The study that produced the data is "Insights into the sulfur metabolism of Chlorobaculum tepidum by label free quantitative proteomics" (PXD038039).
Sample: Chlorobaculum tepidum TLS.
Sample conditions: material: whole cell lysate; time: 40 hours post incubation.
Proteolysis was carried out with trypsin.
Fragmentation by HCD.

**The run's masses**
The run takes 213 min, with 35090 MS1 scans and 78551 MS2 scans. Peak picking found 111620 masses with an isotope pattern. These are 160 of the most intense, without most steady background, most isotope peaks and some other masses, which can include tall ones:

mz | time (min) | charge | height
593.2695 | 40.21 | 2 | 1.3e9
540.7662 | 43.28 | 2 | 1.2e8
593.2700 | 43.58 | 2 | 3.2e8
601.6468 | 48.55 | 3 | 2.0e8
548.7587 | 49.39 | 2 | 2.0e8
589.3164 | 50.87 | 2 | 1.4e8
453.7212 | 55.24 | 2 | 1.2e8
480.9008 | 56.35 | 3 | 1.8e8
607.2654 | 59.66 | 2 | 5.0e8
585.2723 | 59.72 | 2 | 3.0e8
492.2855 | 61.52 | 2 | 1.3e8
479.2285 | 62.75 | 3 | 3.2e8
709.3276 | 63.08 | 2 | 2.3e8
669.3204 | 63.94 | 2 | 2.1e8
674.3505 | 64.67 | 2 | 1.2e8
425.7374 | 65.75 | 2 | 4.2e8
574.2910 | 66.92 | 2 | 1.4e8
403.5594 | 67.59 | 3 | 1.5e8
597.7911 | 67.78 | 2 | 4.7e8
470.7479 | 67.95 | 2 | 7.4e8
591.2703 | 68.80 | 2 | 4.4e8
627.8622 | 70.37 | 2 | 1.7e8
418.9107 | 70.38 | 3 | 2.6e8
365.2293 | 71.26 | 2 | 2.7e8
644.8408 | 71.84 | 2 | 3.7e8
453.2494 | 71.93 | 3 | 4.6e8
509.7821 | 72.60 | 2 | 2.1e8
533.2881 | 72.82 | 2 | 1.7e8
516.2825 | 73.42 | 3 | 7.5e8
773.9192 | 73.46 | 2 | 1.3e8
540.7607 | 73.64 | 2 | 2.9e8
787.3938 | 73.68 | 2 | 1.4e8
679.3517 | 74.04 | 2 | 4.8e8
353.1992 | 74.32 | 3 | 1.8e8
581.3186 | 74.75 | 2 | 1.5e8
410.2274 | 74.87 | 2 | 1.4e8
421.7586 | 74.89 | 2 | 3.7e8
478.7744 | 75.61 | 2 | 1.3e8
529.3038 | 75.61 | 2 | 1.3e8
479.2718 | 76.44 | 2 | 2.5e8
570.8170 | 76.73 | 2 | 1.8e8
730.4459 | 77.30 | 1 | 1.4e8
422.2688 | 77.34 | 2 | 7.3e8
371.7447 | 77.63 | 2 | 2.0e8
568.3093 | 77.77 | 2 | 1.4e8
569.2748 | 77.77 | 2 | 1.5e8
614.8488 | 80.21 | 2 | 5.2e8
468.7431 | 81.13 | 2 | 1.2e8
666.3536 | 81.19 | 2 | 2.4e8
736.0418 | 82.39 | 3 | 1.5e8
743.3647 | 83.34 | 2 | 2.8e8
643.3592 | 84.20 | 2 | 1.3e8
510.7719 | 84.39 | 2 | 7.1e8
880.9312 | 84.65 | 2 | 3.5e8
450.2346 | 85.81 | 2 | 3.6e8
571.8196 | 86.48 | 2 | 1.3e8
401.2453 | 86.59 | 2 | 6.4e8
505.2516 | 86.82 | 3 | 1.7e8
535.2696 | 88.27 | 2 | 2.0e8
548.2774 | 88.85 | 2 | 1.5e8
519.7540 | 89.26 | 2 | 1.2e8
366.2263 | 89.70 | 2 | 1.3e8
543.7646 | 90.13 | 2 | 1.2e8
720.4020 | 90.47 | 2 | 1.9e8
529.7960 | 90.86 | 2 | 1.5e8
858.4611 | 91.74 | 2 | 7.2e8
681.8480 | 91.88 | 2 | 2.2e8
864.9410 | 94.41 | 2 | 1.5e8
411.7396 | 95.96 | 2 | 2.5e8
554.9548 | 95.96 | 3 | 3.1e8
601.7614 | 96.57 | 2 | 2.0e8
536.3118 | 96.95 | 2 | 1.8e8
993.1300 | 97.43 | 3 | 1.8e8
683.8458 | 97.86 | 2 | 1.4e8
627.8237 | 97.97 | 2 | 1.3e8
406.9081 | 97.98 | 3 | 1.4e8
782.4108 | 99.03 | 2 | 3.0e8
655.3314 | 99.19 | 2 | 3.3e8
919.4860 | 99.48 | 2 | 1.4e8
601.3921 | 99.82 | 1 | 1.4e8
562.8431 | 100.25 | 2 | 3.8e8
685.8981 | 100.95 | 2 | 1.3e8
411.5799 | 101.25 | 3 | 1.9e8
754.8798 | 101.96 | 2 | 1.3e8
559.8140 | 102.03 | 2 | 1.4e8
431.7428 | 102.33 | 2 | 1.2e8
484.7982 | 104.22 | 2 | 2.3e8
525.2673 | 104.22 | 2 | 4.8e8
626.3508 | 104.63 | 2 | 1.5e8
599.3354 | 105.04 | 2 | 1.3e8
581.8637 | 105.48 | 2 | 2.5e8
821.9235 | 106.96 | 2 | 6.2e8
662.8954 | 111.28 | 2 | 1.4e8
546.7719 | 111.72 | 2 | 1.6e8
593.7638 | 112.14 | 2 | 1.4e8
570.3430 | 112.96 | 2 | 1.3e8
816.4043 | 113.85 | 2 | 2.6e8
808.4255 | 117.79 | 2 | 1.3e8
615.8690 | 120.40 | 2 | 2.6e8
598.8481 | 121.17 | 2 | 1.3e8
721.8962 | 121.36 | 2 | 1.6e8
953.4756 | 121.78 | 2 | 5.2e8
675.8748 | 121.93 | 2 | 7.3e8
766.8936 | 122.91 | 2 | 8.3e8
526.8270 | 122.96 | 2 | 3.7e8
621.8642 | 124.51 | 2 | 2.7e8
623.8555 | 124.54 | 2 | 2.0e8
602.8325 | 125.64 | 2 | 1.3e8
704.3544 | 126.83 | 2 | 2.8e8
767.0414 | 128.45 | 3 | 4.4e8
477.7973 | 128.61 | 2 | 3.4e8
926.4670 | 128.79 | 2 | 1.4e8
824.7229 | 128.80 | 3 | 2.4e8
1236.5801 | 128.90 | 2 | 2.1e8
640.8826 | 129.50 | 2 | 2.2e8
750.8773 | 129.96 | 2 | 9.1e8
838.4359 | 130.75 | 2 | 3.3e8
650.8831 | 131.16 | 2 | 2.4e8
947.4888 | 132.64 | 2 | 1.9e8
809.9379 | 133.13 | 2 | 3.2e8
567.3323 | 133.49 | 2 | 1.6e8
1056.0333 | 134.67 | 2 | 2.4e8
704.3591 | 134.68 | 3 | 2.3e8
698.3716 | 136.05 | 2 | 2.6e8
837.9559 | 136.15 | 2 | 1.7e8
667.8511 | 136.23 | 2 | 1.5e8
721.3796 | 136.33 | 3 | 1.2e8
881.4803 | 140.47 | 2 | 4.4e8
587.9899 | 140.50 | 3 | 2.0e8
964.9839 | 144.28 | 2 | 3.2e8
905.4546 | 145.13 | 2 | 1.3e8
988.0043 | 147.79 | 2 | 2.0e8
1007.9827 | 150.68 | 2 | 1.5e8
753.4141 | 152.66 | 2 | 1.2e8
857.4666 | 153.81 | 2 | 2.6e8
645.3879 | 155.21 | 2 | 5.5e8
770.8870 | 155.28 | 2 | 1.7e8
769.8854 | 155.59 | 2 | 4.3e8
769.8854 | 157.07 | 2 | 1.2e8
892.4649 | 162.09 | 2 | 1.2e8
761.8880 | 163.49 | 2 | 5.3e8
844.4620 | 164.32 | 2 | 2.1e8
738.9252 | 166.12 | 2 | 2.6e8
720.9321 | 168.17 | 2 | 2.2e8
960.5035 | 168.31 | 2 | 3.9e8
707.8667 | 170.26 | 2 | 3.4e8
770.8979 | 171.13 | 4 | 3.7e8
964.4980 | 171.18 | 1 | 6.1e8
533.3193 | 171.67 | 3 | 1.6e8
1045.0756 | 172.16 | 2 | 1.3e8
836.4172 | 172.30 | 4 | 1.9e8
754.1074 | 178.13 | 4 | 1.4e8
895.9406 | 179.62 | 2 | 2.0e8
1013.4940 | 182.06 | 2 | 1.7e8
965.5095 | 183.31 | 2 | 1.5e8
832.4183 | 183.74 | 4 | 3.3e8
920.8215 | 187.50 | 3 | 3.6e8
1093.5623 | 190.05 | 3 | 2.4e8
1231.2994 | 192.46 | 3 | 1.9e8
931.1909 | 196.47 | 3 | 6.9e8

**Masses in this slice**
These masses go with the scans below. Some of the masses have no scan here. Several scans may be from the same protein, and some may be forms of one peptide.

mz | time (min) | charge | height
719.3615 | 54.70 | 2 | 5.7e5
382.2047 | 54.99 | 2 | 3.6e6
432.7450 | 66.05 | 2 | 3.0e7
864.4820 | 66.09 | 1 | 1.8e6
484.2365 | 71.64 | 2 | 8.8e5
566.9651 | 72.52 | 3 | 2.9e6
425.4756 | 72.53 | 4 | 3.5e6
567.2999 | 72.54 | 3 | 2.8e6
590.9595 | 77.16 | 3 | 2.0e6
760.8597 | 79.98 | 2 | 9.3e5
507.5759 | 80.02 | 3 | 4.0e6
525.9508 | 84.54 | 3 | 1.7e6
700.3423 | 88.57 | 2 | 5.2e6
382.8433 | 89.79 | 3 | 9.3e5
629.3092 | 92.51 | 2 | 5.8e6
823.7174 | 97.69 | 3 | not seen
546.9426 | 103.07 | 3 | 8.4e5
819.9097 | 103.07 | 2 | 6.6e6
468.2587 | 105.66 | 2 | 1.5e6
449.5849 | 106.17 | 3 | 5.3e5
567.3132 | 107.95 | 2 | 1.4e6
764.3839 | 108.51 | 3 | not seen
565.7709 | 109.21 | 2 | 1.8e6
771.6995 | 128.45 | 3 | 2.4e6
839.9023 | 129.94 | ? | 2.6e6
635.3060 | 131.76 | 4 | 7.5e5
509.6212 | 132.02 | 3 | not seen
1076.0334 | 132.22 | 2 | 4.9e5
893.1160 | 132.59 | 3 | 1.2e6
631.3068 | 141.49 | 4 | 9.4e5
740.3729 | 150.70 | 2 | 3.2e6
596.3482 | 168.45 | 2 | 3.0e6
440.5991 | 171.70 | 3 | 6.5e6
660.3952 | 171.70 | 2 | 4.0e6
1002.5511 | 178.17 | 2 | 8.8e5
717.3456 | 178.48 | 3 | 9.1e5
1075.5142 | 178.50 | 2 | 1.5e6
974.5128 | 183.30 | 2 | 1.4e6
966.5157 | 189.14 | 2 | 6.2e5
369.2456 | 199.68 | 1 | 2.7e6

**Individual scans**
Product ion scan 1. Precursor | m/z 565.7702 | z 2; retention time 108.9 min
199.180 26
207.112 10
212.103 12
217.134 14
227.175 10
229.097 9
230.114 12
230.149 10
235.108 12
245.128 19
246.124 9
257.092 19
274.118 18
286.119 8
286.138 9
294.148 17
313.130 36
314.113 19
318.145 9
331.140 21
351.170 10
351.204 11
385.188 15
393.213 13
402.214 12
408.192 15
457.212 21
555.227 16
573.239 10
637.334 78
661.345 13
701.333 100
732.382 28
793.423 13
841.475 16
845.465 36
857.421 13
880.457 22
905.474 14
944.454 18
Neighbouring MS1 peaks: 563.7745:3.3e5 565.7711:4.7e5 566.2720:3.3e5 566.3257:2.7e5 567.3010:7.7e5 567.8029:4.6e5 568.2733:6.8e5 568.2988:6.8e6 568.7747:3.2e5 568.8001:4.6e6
Best match: WSGVPFYM(+15.99)K
Match probability: 0.99
Fragment ions:
- y2, 294.148
- y3, 457.212
- y5, 701.333
- y5(2+), 351.170
- y7, 857.421
- y8, 944.454
- b2, 274.118
- b3, 331.140
- y2-CH4SO, 230.149
- y3-CH4SO, 393.213
- y5-CH4SO, 637.334
- y7-CH4SO, 793.423
- y8-CH4SO, 880.457
- b3-H2O, 313.130
- a2, 246.124
- internal-PFY, 408.192
- internal-PFYM(+15.99), 555.227

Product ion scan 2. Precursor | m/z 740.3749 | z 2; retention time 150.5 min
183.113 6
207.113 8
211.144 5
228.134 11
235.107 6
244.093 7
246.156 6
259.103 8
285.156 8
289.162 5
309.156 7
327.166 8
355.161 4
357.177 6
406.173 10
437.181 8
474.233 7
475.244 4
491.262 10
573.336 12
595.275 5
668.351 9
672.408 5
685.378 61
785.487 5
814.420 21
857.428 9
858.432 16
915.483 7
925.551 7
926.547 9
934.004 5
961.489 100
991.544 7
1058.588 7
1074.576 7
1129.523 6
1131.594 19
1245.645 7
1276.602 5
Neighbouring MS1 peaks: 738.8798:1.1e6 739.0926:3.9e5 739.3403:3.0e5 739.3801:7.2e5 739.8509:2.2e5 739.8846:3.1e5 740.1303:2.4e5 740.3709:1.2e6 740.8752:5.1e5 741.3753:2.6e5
Best match: FSNGIFEPLWNR
Match probability: 0.99
Fragment ions:
- y2, 289.162
- y3, 475.244
- y5, 685.378
- y6, 814.420
- y7, 961.489
- y8, 1074.576
- y9, 1131.594
- y10, 1245.645
- b2, 235.107
- b4, 406.173
- y5-NH3, 668.351
- a2, 207.113
- internal-PL, 211.144
- internal-SNG, 259.103
- internal-NGI, 285.156
Another precursor seems to contribute: LNEMGM(+15.99)LVGEIVR/2 at m/z 738.88, with b2 228.134, b3 357.177, y5 573.336, y6 672.408, y7 785.487

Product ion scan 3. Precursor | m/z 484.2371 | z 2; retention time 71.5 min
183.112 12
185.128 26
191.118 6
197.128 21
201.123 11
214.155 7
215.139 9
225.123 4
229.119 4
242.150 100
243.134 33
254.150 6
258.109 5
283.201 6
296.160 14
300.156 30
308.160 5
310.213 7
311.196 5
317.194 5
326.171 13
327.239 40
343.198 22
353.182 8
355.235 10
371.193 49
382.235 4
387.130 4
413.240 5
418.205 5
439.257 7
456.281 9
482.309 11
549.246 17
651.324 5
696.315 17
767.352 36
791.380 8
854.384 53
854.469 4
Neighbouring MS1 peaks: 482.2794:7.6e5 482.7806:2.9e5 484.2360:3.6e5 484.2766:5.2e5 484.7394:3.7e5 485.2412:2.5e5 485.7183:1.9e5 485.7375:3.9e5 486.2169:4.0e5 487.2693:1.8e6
Best match: ISAFMQDR
Match probability: 0.99
Fragment ions:
- y3, 418.205
- y4, 549.246
- y5, 696.315
- y6, 767.352
- y7, 854.384
- b2, 201.123
- b2-H2O, 183.112
- b3-H2O, 254.150

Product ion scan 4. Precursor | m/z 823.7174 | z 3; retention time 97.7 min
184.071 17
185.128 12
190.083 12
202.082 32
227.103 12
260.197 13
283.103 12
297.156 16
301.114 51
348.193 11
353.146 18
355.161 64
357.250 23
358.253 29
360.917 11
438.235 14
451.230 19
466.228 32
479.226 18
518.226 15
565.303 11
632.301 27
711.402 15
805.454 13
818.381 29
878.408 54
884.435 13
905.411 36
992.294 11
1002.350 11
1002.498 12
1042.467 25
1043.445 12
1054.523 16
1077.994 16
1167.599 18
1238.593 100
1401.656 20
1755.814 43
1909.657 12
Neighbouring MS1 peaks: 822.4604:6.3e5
Best match: NSIDGQVPEQYPVHSWGPESSR
Match probability: 0.90
Fragment ions:
- y6, 632.301
- y7, 818.381
- y8, 905.411
- y9, 1042.467
- y11, 1238.593
- y12, 1401.656
- y15, 1755.814
- y15(2+), 878.408
- y19(2+), 1077.994
- b2, 202.082
- b2-H2O, 184.071
- b3-H2O, 297.156
- internal-PE, 227.103
- internal-DGQ, 301.114
- internal-PEQ, 355.161
- internal-PEQY, 518.226

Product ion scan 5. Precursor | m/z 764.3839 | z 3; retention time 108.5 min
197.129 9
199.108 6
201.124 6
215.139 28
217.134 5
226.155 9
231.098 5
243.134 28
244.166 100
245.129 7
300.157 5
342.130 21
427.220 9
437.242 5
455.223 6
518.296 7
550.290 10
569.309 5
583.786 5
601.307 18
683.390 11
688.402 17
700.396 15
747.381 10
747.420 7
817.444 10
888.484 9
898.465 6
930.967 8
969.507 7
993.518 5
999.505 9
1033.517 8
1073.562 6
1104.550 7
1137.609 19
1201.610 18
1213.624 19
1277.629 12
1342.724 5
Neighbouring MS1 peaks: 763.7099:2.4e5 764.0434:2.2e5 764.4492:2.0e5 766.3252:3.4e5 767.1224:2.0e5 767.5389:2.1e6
Best match: not identified

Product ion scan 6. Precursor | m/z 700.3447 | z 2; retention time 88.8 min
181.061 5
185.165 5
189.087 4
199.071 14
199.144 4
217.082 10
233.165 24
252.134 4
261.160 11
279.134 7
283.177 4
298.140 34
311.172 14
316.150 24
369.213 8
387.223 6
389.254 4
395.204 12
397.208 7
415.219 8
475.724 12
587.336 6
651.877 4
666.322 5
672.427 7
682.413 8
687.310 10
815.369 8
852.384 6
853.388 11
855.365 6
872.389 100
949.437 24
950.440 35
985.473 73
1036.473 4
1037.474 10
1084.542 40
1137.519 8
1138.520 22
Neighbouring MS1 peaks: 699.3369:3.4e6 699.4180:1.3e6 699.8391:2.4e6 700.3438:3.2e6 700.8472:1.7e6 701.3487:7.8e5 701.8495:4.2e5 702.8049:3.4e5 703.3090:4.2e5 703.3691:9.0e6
Best match: ESVVIGQYEGYR
Match probability: 0.99
Fragment ions:
- y3, 395.204
- y5, 687.310
- y6, 815.369
- y7, 872.389
- y8, 985.473
- y9, 1084.542
- b2, 217.082
- b3, 316.150
- b4, 415.219
- y7-NH3, 855.365
- b2-H2O, 199.071
- b3-H2O, 298.140
- b4-H2O, 397.208
- a2, 189.087
- a4, 387.223
- internal-VV, 199.144

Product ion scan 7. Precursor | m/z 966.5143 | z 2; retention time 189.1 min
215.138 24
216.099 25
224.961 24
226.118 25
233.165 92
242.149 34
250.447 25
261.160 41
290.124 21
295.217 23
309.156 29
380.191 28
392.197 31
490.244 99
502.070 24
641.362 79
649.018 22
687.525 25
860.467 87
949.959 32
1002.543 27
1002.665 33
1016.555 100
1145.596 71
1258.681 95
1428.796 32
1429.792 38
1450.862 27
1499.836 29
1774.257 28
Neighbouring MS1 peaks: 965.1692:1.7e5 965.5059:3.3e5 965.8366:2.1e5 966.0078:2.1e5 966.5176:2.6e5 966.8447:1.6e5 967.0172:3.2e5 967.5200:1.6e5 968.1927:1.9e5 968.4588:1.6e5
Best match: GLDFAGLLEGVSLAVPSMR
Match probability: 0.90
Fragment ions:
- y4, 490.244
- y8, 860.467
- y10, 1016.555
- y11, 1145.596
- y12, 1258.681
- y14, 1428.796
- y15, 1499.836
- internal-AGL, 242.149
- y14 M+1, 1429.792

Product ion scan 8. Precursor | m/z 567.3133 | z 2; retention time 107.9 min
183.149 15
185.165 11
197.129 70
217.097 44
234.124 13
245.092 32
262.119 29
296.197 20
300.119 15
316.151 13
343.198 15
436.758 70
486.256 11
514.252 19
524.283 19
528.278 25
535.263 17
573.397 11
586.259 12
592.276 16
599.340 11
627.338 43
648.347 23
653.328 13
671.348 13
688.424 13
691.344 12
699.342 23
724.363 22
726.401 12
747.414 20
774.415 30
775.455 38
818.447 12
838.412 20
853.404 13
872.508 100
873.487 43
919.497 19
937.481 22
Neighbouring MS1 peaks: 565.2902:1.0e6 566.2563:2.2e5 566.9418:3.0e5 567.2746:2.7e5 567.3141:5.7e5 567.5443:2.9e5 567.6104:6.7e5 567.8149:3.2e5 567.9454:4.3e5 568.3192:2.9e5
Best match: FNPSDTLLVK
Match probability: 0.90
Fragment ions:
- y5, 573.397
- y6, 688.424
- y7, 775.455
- y8, 872.508
- y8(2+), 436.758
- b2, 262.119
- b2-NH3, 245.092
- a2, 234.124
- internal-PSD, 300.119
- internal-PSDTL, 514.252
- internal-PSDTLL, 627.338
Another precursor seems to contribute: QREDGLFEAESYVR/3 at m/z 566.94, with y4 524.283, b5 586.259, y5 653.328, b6 699.342, y6 724.363, y7 853.404

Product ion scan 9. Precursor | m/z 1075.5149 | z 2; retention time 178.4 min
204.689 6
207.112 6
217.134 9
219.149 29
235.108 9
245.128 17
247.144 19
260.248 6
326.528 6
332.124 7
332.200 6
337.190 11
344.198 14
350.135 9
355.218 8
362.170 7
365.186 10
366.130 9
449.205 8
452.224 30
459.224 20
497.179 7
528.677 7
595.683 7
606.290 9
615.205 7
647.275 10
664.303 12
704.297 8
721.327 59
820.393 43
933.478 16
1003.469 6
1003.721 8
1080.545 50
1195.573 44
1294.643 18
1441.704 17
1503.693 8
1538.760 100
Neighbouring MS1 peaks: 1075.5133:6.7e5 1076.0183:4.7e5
Best match: VFSDYPFVDFIVGPDNYR
Match probability: 0.99
Fragment ions:
- y3, 452.224
- y5, 664.303
- y6, 721.327
- y7, 820.393
- y8, 933.478
- y9, 1080.545
- y10, 1195.573
- y11, 1294.643
- y12, 1441.704
- y13, 1538.760
- b2, 247.144
- b4, 449.205
- y5-NH3, 647.275
- y6-NH3, 704.297
- a2, 219.149
- internal-FS-CO, 207.112
- internal-PF-CO, 217.134
- internal-FS, 235.108
- internal-PF, 245.128
- internal-FSD-H2O, 332.124
- internal-PFV, 344.198
- internal-FSD, 350.135
- internal-FVD, 362.170
- internal-SDY, 366.130
- internal-PFVD, 459.224
- internal-PFVDF, 606.290

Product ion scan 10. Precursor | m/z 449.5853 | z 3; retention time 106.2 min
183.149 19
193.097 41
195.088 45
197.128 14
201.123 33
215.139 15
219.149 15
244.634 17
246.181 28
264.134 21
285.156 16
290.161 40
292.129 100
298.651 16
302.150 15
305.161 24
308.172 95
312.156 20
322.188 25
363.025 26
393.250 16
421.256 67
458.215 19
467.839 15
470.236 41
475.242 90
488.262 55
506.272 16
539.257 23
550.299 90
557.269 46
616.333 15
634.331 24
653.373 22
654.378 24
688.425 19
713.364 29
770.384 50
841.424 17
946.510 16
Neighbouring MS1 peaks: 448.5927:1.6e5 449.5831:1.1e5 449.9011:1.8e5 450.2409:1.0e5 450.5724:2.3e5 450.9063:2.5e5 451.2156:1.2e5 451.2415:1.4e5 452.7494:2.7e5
Best match: GRFNPSDTLLVK
Match probability: 0.80
Could also be: RTPDSLNGIFVK 0.15
Fragment ions for the first candidate:
- y2, 246.181
- y6, 688.425
- b4, 475.242
- b4-NH3, 458.215
Another precursor seems to contribute: HGIPTAGYEVFR/3 at m/z 449.57, with b2 195.088, b3 308.172, y2 322.188, y3 421.256, b5 506.272, y4 550.299, b7 634.331, y5 713.364, y6 770.384, y7 841.424

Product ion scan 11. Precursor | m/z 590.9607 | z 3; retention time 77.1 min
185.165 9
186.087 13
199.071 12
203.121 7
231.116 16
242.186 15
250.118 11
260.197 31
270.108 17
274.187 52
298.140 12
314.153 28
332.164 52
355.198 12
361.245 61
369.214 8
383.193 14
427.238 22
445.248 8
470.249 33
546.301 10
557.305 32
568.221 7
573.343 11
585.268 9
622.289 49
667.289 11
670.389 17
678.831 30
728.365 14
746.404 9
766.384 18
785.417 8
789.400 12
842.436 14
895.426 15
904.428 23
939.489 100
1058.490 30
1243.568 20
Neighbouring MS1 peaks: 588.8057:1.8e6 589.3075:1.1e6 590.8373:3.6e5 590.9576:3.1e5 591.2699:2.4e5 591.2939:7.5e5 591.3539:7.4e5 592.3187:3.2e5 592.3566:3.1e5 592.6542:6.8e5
Against scan 6, this peptide measures about 371.19 Da heavier. Moved by the same mass: scan 6's y3 to 766.384 (y6 here), y5 to 1058.490 (y8 here), y7 to 1243.568 (y10 here).
Best match: ESVVIGQYEGYRNEK
Match probability: 0.99
Fragment ions:
- y4, 546.301
- y6, 766.384
- y7, 895.426
- y8, 1058.490
- y10, 1243.568
- y10(2+), 622.289
- y11(2+), 678.831
- y12(2+), 728.365
- y9-NH3(2+), 585.268
- b2-H2O, 199.071
- b3-H2O, 298.140

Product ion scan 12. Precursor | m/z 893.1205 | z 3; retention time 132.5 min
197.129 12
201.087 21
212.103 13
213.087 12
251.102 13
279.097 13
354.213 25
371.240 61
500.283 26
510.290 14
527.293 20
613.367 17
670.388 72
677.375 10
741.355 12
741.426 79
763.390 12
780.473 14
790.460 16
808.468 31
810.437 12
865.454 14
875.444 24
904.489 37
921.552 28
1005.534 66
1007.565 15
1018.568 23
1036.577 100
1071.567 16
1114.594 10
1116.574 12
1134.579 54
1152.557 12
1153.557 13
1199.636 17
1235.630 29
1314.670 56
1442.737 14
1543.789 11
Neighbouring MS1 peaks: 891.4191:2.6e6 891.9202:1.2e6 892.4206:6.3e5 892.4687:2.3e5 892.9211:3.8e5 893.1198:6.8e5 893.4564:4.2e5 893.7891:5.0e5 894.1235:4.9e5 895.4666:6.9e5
Best match: EAVARPALLDYDQTETYAGIEPVR
Match probability: 0.99
Fragment ions:
- y3, 371.240
- y4, 500.283
- y5, 613.367
- y6, 670.388
- y7, 741.426
- y8, 904.489
- y9, 1005.534
- y10, 1134.579
- y11, 1235.630
- b2, 201.087
- b5, 527.293
- b8, 808.468
- b9, 921.552
- b10, 1036.577
- b11, 1199.636
- b12, 1314.670
- b13, 1442.737
- y3-NH3, 354.213
- y10-H2O, 1116.574
- b7-H2O, 677.375
- b8-H2O, 790.460
- b10-H2O, 1018.568
- b14-H2O(2+), 763.390
- a8, 780.473
- internal-PV, 197.129
- internal-DY-CO, 251.102
- internal-DY, 279.097
- internal-PALLD, 510.290

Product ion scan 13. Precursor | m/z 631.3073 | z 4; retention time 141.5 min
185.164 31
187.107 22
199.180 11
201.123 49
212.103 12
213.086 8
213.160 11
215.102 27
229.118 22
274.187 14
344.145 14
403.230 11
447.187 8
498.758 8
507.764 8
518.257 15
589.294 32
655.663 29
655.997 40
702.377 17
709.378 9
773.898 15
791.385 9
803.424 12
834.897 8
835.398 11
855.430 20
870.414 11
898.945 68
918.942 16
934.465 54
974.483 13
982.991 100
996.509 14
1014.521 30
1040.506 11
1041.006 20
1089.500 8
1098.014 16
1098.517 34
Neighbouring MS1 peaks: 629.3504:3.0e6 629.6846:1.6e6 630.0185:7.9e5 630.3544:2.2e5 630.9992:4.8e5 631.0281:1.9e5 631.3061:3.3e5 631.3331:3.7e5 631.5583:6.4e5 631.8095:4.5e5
Best match: VDLDDPASYEVLRDEIMREEK
Match probability: 0.90
Fragment ions:
- y7, 934.465
- y11(2+), 709.378
- y12(2+), 773.898
- y13(2+), 855.430
- y14(2+), 898.945
- y16(2+), 982.991
- y16(3+), 655.663
- y17(2+), 1040.506
- y18(2+), 1098.014
- b2, 215.102
- y16-NH3(2+), 974.483
- y18-NH3(2+), 1089.500
- a2, 187.107
- internal-VL-CO, 185.164
- internal-DL-CO, 201.123
- internal-DP, 213.086
- internal-VL, 213.160
- internal-DL, 229.118
- internal-DLD, 344.145
- y16(3+) M+1, 655.997
- y17(2+) M+1, 1041.006
- y18(2+) M+1, 1098.517

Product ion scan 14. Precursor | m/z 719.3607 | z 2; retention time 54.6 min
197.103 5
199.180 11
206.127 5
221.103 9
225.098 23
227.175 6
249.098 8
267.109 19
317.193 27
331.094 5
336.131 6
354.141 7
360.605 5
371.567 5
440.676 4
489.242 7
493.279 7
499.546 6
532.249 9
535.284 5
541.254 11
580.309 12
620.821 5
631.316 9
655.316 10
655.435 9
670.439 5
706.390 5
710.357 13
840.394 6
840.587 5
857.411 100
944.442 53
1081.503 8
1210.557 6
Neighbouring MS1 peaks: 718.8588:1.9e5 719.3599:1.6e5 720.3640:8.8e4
Best match: LLEHSPEAAGDAAR picked at isotope +1
Match probability: 0.99
Fragment ions:
- y3, 317.193
- y5, 489.242
- y7, 631.316
- y9, 857.411
- y10, 944.442
- y11, 1081.503
- y11(2+), 541.254
- b2, 227.175
- b4, 493.279
- b5, 580.309
- y11-H2O(2+), 532.249
- a2, 199.180
- internal-HS-CO, 197.103
- internal-HS, 225.098
- internal-EH-H2O, 249.098
- internal-EH, 267.109
- internal-EHS-H2O, 336.131
- internal-EHS, 354.141

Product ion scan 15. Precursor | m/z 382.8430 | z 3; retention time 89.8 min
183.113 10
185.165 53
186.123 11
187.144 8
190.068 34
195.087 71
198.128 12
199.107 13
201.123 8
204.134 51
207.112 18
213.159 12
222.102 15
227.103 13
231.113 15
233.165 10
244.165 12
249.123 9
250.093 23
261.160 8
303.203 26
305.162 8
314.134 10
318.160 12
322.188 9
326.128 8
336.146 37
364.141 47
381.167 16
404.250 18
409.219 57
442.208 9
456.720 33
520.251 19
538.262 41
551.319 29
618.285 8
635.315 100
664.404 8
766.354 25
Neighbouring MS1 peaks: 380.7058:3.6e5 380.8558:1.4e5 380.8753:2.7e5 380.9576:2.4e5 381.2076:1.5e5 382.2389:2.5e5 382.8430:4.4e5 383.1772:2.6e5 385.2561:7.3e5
Best match: WGHMPESFR
Match probability: 0.99
Fragment ions:
- y2, 322.188
- y3, 409.219
- y4, 538.262
- y5, 635.315
- y5(2+), 318.160
- y6, 766.354
- b3, 381.167
- y2-NH3, 305.162
- y4-H2O, 520.251
- y5-NH3, 618.285
- internal-PES, 314.134
- internal-GHM, 326.128
Another precursor seems to contribute: VLFTVGK/2 at m/z 382.24, with y2 204.134, b2 213.159, y3 303.203, y4 404.250, y5 551.319, y6 664.404

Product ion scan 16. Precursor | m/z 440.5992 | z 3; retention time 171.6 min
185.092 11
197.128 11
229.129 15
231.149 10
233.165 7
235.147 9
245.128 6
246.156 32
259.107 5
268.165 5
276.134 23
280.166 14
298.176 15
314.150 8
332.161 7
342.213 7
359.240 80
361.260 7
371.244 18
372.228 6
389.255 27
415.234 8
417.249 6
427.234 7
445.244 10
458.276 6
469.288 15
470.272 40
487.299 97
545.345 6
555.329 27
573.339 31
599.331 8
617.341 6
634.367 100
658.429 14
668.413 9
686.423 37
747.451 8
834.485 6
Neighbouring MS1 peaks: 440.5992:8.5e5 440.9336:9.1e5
Best match: KLFPSIFQLAR
Match probability: 0.99
Fragment ions:
- y2, 246.156
- y3, 359.240
- y4, 487.299
- y5, 634.367
- y6, 747.451
- y7, 834.485
- b3, 389.255
- b5, 573.339
- b6, 686.423
- b7(2+), 417.249
- y2-NH3, 229.129
- y3-NH3, 342.213
- y4-H2O, 469.288
- y4-NH3, 470.272
- y5-NH3, 617.341
- b3-H2O, 371.244
- b3-NH3, 372.228
- b4-NH3(2+), 235.147
- b5-H2O, 555.329
- b6-H2O, 668.413
- a3, 361.260
- a5, 545.345
- a6, 658.429
- internal-PS, 185.092
- internal-FP, 245.128
- internal-FQ, 276.134
- internal-PSI-H2O, 280.166
- internal-PSI, 298.176
- internal-FPS-H2O, 314.150
- internal-FPS, 332.161
- internal-LFPS, 445.244

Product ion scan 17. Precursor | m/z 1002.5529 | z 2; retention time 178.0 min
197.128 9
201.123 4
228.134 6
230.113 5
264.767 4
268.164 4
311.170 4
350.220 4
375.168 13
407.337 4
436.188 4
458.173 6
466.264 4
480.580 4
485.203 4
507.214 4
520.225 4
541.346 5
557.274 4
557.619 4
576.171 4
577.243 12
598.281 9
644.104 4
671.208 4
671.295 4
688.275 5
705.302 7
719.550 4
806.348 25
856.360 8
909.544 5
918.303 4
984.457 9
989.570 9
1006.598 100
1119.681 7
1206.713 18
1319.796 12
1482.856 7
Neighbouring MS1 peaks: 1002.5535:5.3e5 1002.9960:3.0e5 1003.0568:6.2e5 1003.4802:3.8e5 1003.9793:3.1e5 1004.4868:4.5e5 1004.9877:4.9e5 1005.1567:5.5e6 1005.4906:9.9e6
Best match: NLM(+15.99)FYLSIPPSLAPAVVR
Match probability: 0.99
Fragment ions:
- y5, 541.346
- y9, 909.544
- y10, 1006.598
- y11, 1119.681
- y12, 1206.713
- y13, 1319.796
- y14, 1482.856
- b2, 228.134
- b3, 375.168
- y10-NH3, 989.570
- b3-CH4SO, 311.170
- internal-LS, 201.123
- internal-PAV, 268.164
- internal-M(+15.99)FY, 458.173
- internal-PPSLA, 466.264

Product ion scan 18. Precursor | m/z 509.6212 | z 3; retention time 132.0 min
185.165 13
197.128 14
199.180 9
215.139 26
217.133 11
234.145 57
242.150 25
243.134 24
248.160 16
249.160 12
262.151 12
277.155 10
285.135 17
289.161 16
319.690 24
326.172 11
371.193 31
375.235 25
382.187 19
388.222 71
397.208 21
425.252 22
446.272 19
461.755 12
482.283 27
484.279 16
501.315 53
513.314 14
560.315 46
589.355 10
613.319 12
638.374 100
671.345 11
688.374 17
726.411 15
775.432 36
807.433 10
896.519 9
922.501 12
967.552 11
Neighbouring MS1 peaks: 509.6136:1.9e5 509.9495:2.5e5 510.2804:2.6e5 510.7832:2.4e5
Best match: LQEIIELQNAISR
Match probability: 0.99
Fragment ions:
- y2, 262.151
- y3, 375.235
- y4, 446.272
- y5, 560.315
- y6, 688.374
- b2, 242.150
- b3, 371.193
- b4, 484.279
- b6, 726.411
- b8, 967.552
- y6-NH3, 671.345

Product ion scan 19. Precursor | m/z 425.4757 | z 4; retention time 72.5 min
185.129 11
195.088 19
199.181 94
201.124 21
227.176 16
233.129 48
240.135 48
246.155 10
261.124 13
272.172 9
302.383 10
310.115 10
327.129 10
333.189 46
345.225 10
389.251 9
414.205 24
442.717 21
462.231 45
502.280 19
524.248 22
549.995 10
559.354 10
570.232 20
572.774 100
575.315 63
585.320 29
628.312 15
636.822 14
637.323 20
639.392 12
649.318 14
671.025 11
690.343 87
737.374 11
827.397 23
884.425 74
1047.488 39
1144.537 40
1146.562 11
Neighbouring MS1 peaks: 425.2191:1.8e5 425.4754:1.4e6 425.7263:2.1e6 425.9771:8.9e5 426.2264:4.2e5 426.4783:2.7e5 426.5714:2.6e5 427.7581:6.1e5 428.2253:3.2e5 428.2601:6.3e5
Best match: LIAEKPYGHDLESAR
Match probability: 0.99
Fragment ions:
- y2, 246.155
- y3, 333.189
- y4, 462.231
- y5, 575.315
- y6, 690.343
- y7, 827.397
- y7(2+), 414.205
- y8, 884.425
- y8(2+), 442.717
- y9, 1047.488
- y9(2+), 524.248
- y10, 1144.537
- y10(2+), 572.774
- y11(2+), 636.822
- b2, 227.176
- y11-NH3(2+), 628.312
- a2, 199.181
- internal-IA, 185.129
- internal-GH, 195.088
- internal-PY-CO, 233.129
- internal-PY, 261.124
- internal-GHD, 310.115
- internal-PYGHD, 570.232
- y11(2+) M+1, 637.323

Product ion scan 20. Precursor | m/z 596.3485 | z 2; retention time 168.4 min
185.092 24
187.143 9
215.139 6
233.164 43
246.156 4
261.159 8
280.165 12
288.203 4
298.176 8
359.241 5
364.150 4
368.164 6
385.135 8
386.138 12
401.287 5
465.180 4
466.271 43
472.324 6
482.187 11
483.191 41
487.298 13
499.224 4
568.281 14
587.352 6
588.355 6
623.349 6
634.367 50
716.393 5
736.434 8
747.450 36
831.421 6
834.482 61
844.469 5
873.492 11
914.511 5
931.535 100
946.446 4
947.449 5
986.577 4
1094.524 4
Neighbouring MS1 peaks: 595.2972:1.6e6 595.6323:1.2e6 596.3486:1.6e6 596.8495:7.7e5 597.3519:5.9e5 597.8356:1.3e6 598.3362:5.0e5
Against scan 16, this peptide measures about 128.09 Da lighter. The peaks in common include scan 16's y2, y3, y4, y5, y6 and y7. Shifted by that mass: that scan's b3 to 261.159 (b2 here).
Best match: LFPSIFQLAR
Match probability: 0.99
Fragment ions:
- y2, 246.156
- y3, 359.241
- y4, 487.298
- y5, 634.367
- y6, 747.450
- y7, 834.482
- y8, 931.535
- y8(2+), 466.271
- b2, 261.159
- y8-NH3, 914.511
- a2, 233.164
- internal-PS, 185.092
- internal-PSI-H2O, 280.165
- internal-PSI, 298.176

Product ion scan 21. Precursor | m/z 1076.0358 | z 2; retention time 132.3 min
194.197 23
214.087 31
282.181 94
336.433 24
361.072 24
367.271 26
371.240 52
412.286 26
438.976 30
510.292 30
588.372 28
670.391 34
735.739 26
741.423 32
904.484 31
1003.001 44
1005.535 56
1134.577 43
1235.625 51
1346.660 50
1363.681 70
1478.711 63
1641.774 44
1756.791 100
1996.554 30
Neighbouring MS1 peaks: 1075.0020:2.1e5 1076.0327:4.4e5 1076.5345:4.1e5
Relative to scan 12, the neutral mass is about 526.28 Da lighter. The peaks in common include scan 12's y3, y6, y7, y8, y9, y10 and y11. Moved by the same mass: scan 12's b8 to 282.181 (b3 here), b10 to 510.292 (b5 here).
Best match: PALLDYDQTETYAGIEPVR
Match probability: 0.99
Fragment ions:
- y3, 371.240
- y6, 670.391
- y7, 741.423
- y8, 904.484
- y9, 1005.535
- y10, 1134.577
- y11, 1235.625
- y12, 1363.681
- y13, 1478.711
- y14, 1641.774
- y15, 1756.791
- b3, 282.181
- b5, 510.292
- y12-NH3, 1346.660

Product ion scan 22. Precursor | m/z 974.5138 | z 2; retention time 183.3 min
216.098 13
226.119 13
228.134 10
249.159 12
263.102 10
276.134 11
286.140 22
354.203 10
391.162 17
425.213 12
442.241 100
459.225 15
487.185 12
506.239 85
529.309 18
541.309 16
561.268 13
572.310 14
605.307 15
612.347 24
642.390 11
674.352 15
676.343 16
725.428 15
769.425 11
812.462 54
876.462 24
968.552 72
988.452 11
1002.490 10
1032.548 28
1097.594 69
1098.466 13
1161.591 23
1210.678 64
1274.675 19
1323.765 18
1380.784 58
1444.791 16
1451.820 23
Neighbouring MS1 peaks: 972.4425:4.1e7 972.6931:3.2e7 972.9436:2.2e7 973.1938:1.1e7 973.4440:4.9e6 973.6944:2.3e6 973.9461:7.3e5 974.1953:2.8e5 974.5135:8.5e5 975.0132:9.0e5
Against scan 7, this peptide measures about 16.00 Da heavier. Moved by the same mass: that scan's y4 to 506.239, y8 to 876.462, y10 to 1032.548, y11 to 1161.591, y12 to 1274.675.
Best match: GLDFAGLLEGVSLAVPSM(+15.99)R
Match probability: 0.99
Fragment ions:
- y4, 506.239
- y5, 605.307
- y6, 676.343
- y8, 876.462
- y10, 1032.548
- y11, 1161.591
- y12, 1274.675
- y14, 1444.791
- b3, 286.140
- b6, 561.268
- b7, 674.352
- y4-CH4SO, 442.241
- y5-CH4SO, 541.309
- y6-CH4SO, 612.347
- y7-CH4SO, 725.428
- y8-CH4SO, 812.462
- y10-CH4SO, 968.552
- y11-CH4SO, 1097.594
- y12-CH4SO, 1210.678
- y13-CH4SO, 1323.765
- y14-CH4SO, 1380.784
- y15-CH4SO, 1451.820
- b8-H2O, 769.425
- internal-FAG, 276.134
- internal-DFAG, 391.162

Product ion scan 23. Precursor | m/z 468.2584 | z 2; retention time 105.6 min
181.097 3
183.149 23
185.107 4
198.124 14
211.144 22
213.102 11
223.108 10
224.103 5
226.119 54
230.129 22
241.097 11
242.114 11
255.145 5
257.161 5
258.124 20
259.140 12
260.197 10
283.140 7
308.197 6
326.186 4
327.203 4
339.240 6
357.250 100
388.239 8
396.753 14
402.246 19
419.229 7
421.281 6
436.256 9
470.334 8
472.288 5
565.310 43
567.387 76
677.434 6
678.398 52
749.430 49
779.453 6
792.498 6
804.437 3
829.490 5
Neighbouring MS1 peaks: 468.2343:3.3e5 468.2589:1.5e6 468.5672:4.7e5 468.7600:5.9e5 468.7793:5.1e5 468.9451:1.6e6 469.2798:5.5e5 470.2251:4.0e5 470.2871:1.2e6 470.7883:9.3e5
Best match: WALYGAVR
Match probability: 0.99
Fragment ions:
- y4, 402.246
- y5, 565.310
- y6, 678.398
- y7, 749.430
- b2, 258.124
- y2-NH3, 257.161
- a2, 230.129

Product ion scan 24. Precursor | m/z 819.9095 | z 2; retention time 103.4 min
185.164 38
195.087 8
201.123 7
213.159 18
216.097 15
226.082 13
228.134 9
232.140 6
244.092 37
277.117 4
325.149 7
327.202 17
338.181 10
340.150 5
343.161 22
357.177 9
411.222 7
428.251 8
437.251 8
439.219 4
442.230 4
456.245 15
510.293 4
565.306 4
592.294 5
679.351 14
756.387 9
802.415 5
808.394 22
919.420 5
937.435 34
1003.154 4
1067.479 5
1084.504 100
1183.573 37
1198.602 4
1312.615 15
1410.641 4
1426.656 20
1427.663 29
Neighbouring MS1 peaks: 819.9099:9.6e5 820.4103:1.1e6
Best match: VINEVFEENQVYR
Match probability: 0.99
Fragment ions:
- y2, 338.181
- y3, 437.251
- y4, 565.306
- y5, 679.351
- y6, 808.394
- y7, 937.435
- y8, 1084.504
- y9, 1183.573
- y9(2+), 592.294
- y10, 1312.615
- y11, 1426.656
- b2, 213.159
- b3, 327.202
- b4, 456.245
- y7-H2O, 919.420
- y8-NH3, 1067.479
- b4-NH3, 439.219
- a2, 185.164
- a4, 428.251
- internal-NE-CO, 216.097
- internal-NE-H2O, 226.082
- internal-IN, 228.134
- internal-NE, 244.092
- internal-FE, 277.117
- internal-NEV-H2O, 325.149
- internal-NEV, 343.161
- internal-INE, 357.177
- y11 M+1, 1427.663

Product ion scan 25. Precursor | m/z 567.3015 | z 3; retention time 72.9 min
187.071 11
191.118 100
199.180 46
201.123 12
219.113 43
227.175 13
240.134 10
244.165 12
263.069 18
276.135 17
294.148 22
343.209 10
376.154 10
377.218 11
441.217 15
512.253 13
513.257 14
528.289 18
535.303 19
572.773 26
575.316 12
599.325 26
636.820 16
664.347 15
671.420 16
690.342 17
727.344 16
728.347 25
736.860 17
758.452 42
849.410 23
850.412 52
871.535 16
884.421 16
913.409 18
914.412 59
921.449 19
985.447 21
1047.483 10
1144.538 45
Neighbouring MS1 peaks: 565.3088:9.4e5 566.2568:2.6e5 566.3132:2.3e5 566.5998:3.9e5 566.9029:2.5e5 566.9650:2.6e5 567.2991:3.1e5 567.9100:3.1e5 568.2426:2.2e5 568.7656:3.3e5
Best match: LIAEKPYGHDLESAR picked at isotope +1
Match probability: 0.99
Fragment ions:
- y5, 575.316
- y6, 690.342
- y8, 884.421
- y9, 1047.483
- y10, 1144.538
- y10(2+), 572.773
- y11(2+), 636.820
- y13(2+), 736.860
- b2, 227.175
- y13-NH3(2+), 728.347
- a2, 199.180

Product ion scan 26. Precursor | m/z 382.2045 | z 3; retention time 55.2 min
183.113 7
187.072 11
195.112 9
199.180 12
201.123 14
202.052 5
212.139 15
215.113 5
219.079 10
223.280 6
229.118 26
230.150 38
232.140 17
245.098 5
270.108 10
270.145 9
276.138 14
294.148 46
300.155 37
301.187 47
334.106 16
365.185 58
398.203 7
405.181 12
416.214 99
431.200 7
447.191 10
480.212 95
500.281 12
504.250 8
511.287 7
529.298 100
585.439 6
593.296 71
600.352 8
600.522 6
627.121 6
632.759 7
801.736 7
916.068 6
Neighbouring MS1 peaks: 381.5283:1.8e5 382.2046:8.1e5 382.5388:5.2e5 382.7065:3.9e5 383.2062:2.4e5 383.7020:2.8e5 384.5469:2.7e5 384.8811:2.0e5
Best match: unidentified

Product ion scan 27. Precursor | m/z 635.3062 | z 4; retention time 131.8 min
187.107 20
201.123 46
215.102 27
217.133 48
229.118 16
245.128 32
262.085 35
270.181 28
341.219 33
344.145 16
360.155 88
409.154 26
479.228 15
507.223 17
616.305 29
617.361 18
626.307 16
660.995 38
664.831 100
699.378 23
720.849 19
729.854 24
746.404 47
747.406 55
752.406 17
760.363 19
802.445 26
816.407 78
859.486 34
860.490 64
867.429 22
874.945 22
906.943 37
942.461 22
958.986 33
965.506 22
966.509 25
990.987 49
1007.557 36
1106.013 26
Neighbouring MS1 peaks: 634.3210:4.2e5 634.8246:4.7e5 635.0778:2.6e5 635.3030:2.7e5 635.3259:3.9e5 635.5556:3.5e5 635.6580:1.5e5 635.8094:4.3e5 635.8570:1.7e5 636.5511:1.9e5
Against scan 13, this peptide measures about 16.00 Da heavier. Shared peaks include scan 13's b2. Shifted by that mass, divided by the ion's charge: scan 13's y14(2+) to 906.943, y16(2+) to 990.987, y16(3+) to 660.995, y18(2+) to 1106.013.
Best match: VDLDDPASYEVLRDEIM(+15.99)REEK
Match probability: 0.90
Fragment ions:
- y14(2+), 906.943
- y15(2+), 942.461
- y16(2+), 990.987
- y16(3+), 660.995
- y18(2+), 1106.013
- b2, 215.102
- y14-CH4SO(2+), 874.945
- y16-CH4SO(2+), 958.986
- a2, 187.107
Another precursor seems to contribute: M(+15.99)NFIESELLR/2 at m/z 634.32, with b2 262.085, b3 409.154, y5 617.361, y6 746.404, y7 859.486

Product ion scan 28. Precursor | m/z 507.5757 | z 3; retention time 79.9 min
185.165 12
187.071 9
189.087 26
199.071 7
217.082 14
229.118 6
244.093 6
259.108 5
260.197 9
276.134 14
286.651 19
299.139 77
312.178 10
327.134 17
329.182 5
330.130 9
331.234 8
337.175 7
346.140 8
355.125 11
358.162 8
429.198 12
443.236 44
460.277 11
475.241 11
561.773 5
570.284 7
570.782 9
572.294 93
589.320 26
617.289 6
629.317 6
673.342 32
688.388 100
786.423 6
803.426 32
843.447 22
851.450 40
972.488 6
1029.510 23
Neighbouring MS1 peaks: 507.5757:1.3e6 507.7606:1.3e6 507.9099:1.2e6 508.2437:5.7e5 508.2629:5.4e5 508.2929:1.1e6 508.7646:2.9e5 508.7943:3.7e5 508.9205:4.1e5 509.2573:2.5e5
Best match: DTFQGEGLTPYHR
Match probability: 0.99
Fragment ions:
- y2, 312.178
- y3, 475.241
- y4, 572.294
- y4(2+), 286.651
- y5, 673.342
- y5(2+), 337.175
- y6, 786.423
- y7, 843.447
- y8, 972.488
- y9, 1029.510
- b2, 217.082
- y10-H2O(2+), 570.284
- b2-H2O, 199.071
- b3-H2O, 346.140
- a2, 189.087
- internal-GEG, 244.093
- y10-H2O(2+) M+1, 570.782
Another precursor seems to contribute: YYVEEALK/2 at m/z 507.76, with y2 260.197, b2 327.134, y3 331.234, y4 460.277, y5 589.320, y6 688.388, y7 851.450

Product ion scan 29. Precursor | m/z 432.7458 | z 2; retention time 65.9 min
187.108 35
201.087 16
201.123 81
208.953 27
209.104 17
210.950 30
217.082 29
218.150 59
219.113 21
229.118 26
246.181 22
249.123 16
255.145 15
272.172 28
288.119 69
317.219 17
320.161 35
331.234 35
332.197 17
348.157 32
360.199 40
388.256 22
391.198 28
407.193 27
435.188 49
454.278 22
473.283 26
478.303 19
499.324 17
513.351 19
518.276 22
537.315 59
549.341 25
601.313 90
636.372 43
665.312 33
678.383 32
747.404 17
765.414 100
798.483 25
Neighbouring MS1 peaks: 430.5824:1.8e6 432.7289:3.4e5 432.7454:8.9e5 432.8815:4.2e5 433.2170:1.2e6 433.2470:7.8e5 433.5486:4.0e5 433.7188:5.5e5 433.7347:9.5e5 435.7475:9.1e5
Best match: VETFAAVK
Match probability: 0.95
Fragment ions:
- y2, 246.181
- y3, 317.219
- y4, 388.256
- y6, 636.372
- y7, 765.414
- b2, 229.118
- y7-H2O, 747.404
- a2, 201.123
- internal-TFA, 320.161
- internal-TFAA, 391.198
Another precursor seems to contribute: VSEAFIAK/2 at m/z 432.74, with b2 187.108, y2 218.150, y3 331.234, y4 478.303, y5 549.341, y6 678.383

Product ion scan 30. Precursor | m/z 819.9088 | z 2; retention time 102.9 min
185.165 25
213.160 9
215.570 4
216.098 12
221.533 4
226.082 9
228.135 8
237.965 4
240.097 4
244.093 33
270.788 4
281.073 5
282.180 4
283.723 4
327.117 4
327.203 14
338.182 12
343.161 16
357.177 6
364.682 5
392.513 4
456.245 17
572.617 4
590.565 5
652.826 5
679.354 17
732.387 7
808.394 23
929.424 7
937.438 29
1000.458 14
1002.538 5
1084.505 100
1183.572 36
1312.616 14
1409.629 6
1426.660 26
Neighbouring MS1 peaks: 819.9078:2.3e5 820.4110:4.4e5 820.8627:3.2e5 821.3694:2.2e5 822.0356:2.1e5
The same precursor as scan 24. The peaks in common include scan 24's y2, y5, y6, y7, y8, y9, y10 and y11.
Best match: VINEVFEENQVYR
Match probability: 0.99
Fragment ions:
- y2, 338.182
- y5, 679.354
- y6, 808.394
- y7, 937.438
- y8, 1084.505
- y9, 1183.572
- y10, 1312.616
- y11, 1426.660
- b2, 213.160
- b3, 327.203
- b4, 456.245
- y11-NH3, 1409.629
- a2, 185.165
- internal-NE-CO, 216.098
- internal-NE-H2O, 226.082
- internal-IN, 228.135
- internal-NE, 244.093
- internal-NEV, 343.161
- internal-INE, 357.177

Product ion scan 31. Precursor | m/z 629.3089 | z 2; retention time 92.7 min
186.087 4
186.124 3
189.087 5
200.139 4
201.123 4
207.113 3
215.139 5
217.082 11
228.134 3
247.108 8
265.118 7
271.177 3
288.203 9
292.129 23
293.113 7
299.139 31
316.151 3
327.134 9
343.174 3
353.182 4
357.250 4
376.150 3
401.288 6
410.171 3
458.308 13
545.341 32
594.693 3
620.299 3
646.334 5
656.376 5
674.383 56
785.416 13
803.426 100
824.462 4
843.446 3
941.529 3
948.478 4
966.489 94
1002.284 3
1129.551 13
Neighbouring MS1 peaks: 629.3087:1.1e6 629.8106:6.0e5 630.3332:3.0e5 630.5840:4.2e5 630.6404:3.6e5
Best match: GAYYEESGLLR
Match probability: 0.99
Fragment ions:
- y2, 288.203
- y3, 401.288
- y4, 458.308
- y5, 545.341
- y6, 674.383
- y7, 803.426
- y8, 966.489
- y9, 1129.551
- b3, 292.129
- y2-NH3, 271.177
- y6-H2O, 656.376
- y7-H2O, 785.416
- y8-H2O, 948.478
- prec-H2O(2+), 620.299
- internal-ES-CO, 189.087
- internal-ES, 217.082
- internal-YE-CO, 265.118
- internal-YE, 293.113
- internal-YY-CO, 299.139
- internal-YY, 327.134

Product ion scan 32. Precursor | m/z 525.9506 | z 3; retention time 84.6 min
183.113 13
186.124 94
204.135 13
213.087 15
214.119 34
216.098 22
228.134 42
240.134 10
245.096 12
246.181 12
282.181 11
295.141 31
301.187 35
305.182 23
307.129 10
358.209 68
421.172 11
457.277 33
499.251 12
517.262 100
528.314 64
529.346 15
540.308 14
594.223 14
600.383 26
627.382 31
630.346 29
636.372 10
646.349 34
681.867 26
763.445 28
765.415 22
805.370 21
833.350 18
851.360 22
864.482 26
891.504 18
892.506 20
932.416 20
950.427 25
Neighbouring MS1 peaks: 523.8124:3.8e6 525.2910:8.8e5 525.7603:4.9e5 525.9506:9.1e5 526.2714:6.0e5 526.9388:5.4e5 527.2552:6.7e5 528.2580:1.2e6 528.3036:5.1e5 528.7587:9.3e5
Against scan 29, the neutral mass is about 711.35 Da heavier. The peaks in common include that scan's y2, y6 and y7.
Best match: NVAPDSKVETFAAVK
Match probability: 0.99
Fragment ions:
- y2, 246.181
- y6, 636.372
- y7, 765.415
- y8, 864.482
- y10(2+), 540.308
- y12(2+), 646.349
- y13(2+), 681.867
- b2, 214.119
- a2, 186.124
Another precursor seems to contribute: EKPM(+15.99)YGEVVAVGPGK/3 at m/z 526.27, with y2 204.135, y3 301.187, y4 358.209, y5 457.277, y6 528.314, y7 627.382, b7 851.360, b8 950.427

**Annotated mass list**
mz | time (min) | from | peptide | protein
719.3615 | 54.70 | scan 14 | LLEHSPEAAGDAAR picked at isotope +1 | zwf
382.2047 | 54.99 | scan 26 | unknown | -
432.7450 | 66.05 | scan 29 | VETFAAVK | zwf
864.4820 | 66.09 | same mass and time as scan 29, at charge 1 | VETFAAVK | zwf
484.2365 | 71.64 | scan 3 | ISAFMQDR | nuoH
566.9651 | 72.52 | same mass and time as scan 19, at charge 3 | LIAEKPYGHDLESAR | zwf
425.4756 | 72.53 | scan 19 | LIAEKPYGHDLESAR | zwf
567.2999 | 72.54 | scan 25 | LIAEKPYGHDLESAR picked at isotope +1 | zwf
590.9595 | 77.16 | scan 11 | ESVVIGQYEGYRNEK | zwf
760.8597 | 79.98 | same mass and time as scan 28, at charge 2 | DTFQGEGLTPYHR | zwf
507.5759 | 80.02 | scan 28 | DTFQGEGLTPYHR | zwf
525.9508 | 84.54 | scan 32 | NVAPDSKVETFAAVK | zwf
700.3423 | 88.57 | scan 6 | ESVVIGQYEGYR | zwf
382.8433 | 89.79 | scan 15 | WGHMPESFR | zwf
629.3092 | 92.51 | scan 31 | GAYYEESGLLR | zwf
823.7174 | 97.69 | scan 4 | NSIDGQVPEQYPVHSWGPESSR | zwf
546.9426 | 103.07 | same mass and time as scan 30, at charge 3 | VINEVFEENQVYR | zwf
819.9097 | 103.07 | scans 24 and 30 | VINEVFEENQVYR | zwf
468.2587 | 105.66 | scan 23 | WALYGAVR | nuoH
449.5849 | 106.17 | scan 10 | GRFNPSDTLLVK (uncertain) | miaB, if the peptide is right
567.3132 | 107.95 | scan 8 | FNPSDTLLVK | miaB
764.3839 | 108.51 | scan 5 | unknown | -
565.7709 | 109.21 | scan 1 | WSGVPFYM(+15.99)K | zwf
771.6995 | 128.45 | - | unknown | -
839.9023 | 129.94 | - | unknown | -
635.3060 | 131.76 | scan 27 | VDLDDPASYEVLRDEIM(+15.99)REEK | zwf
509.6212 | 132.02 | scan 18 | LQEIIELQNAISR | miaB
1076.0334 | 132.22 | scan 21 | PALLDYDQTETYAGIEPVR | miaB
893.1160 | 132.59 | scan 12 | EAVARPALLDYDQTETYAGIEPVR | miaB
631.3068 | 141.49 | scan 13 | VDLDDPASYEVLRDEIMREEK | zwf
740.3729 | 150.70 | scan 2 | FSNGIFEPLWNR | zwf
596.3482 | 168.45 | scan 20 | LFPSIFQLAR | zwf
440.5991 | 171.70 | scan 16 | KLFPSIFQLAR | zwf
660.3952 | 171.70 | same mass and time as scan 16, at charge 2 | KLFPSIFQLAR | zwf
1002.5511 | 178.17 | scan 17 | NLM(+15.99)FYLSIPPSLAPAVVR | zwf
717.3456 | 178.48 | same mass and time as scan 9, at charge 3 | VFSDYPFVDFIVGPDNYR | miaB
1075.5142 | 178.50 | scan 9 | VFSDYPFVDFIVGPDNYR | miaB
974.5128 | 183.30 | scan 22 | GLDFAGLLEGVSLAVPSM(+15.99)R | miaB
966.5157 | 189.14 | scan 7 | GLDFAGLLEGVSLAVPSMR | miaB
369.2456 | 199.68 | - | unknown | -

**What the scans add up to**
- Scans 1, 2, 4, 6, 11, 13, 14, 15, 16, 17, 19, 20, 24, 25, 27, 28, 29, 30, 31 and 32: 17 peptides of Glucose-6-phosphate 1-dehydrogenase (zwf, Q8KBB6). These scans cover residues 23-42, 64-77, 90-110, 118-135, 155-169, 174-186, 204-215, 235-245, 293-322, 330-338, 412-424 and 455-476 of its 479 residues.
- Scans 3 and 23: 2 peptides of NADH-quinone oxidoreductase subunit H (nuoH, Q8KEB9). These scans cover residues 52-59 and 154-161 of its 359 residues.
- Scans 7, 8, 9, 12, 18, 21 and 22: 6 peptides of tRNA-2-methylthio-N(6)-dimethylallyladenosine synthase (miaB, Q8KB05). These scans cover residues 98-115, 126-149, 218-236, 366-378 and 421-430 of its 444 residues. Scan 10 may belong here too.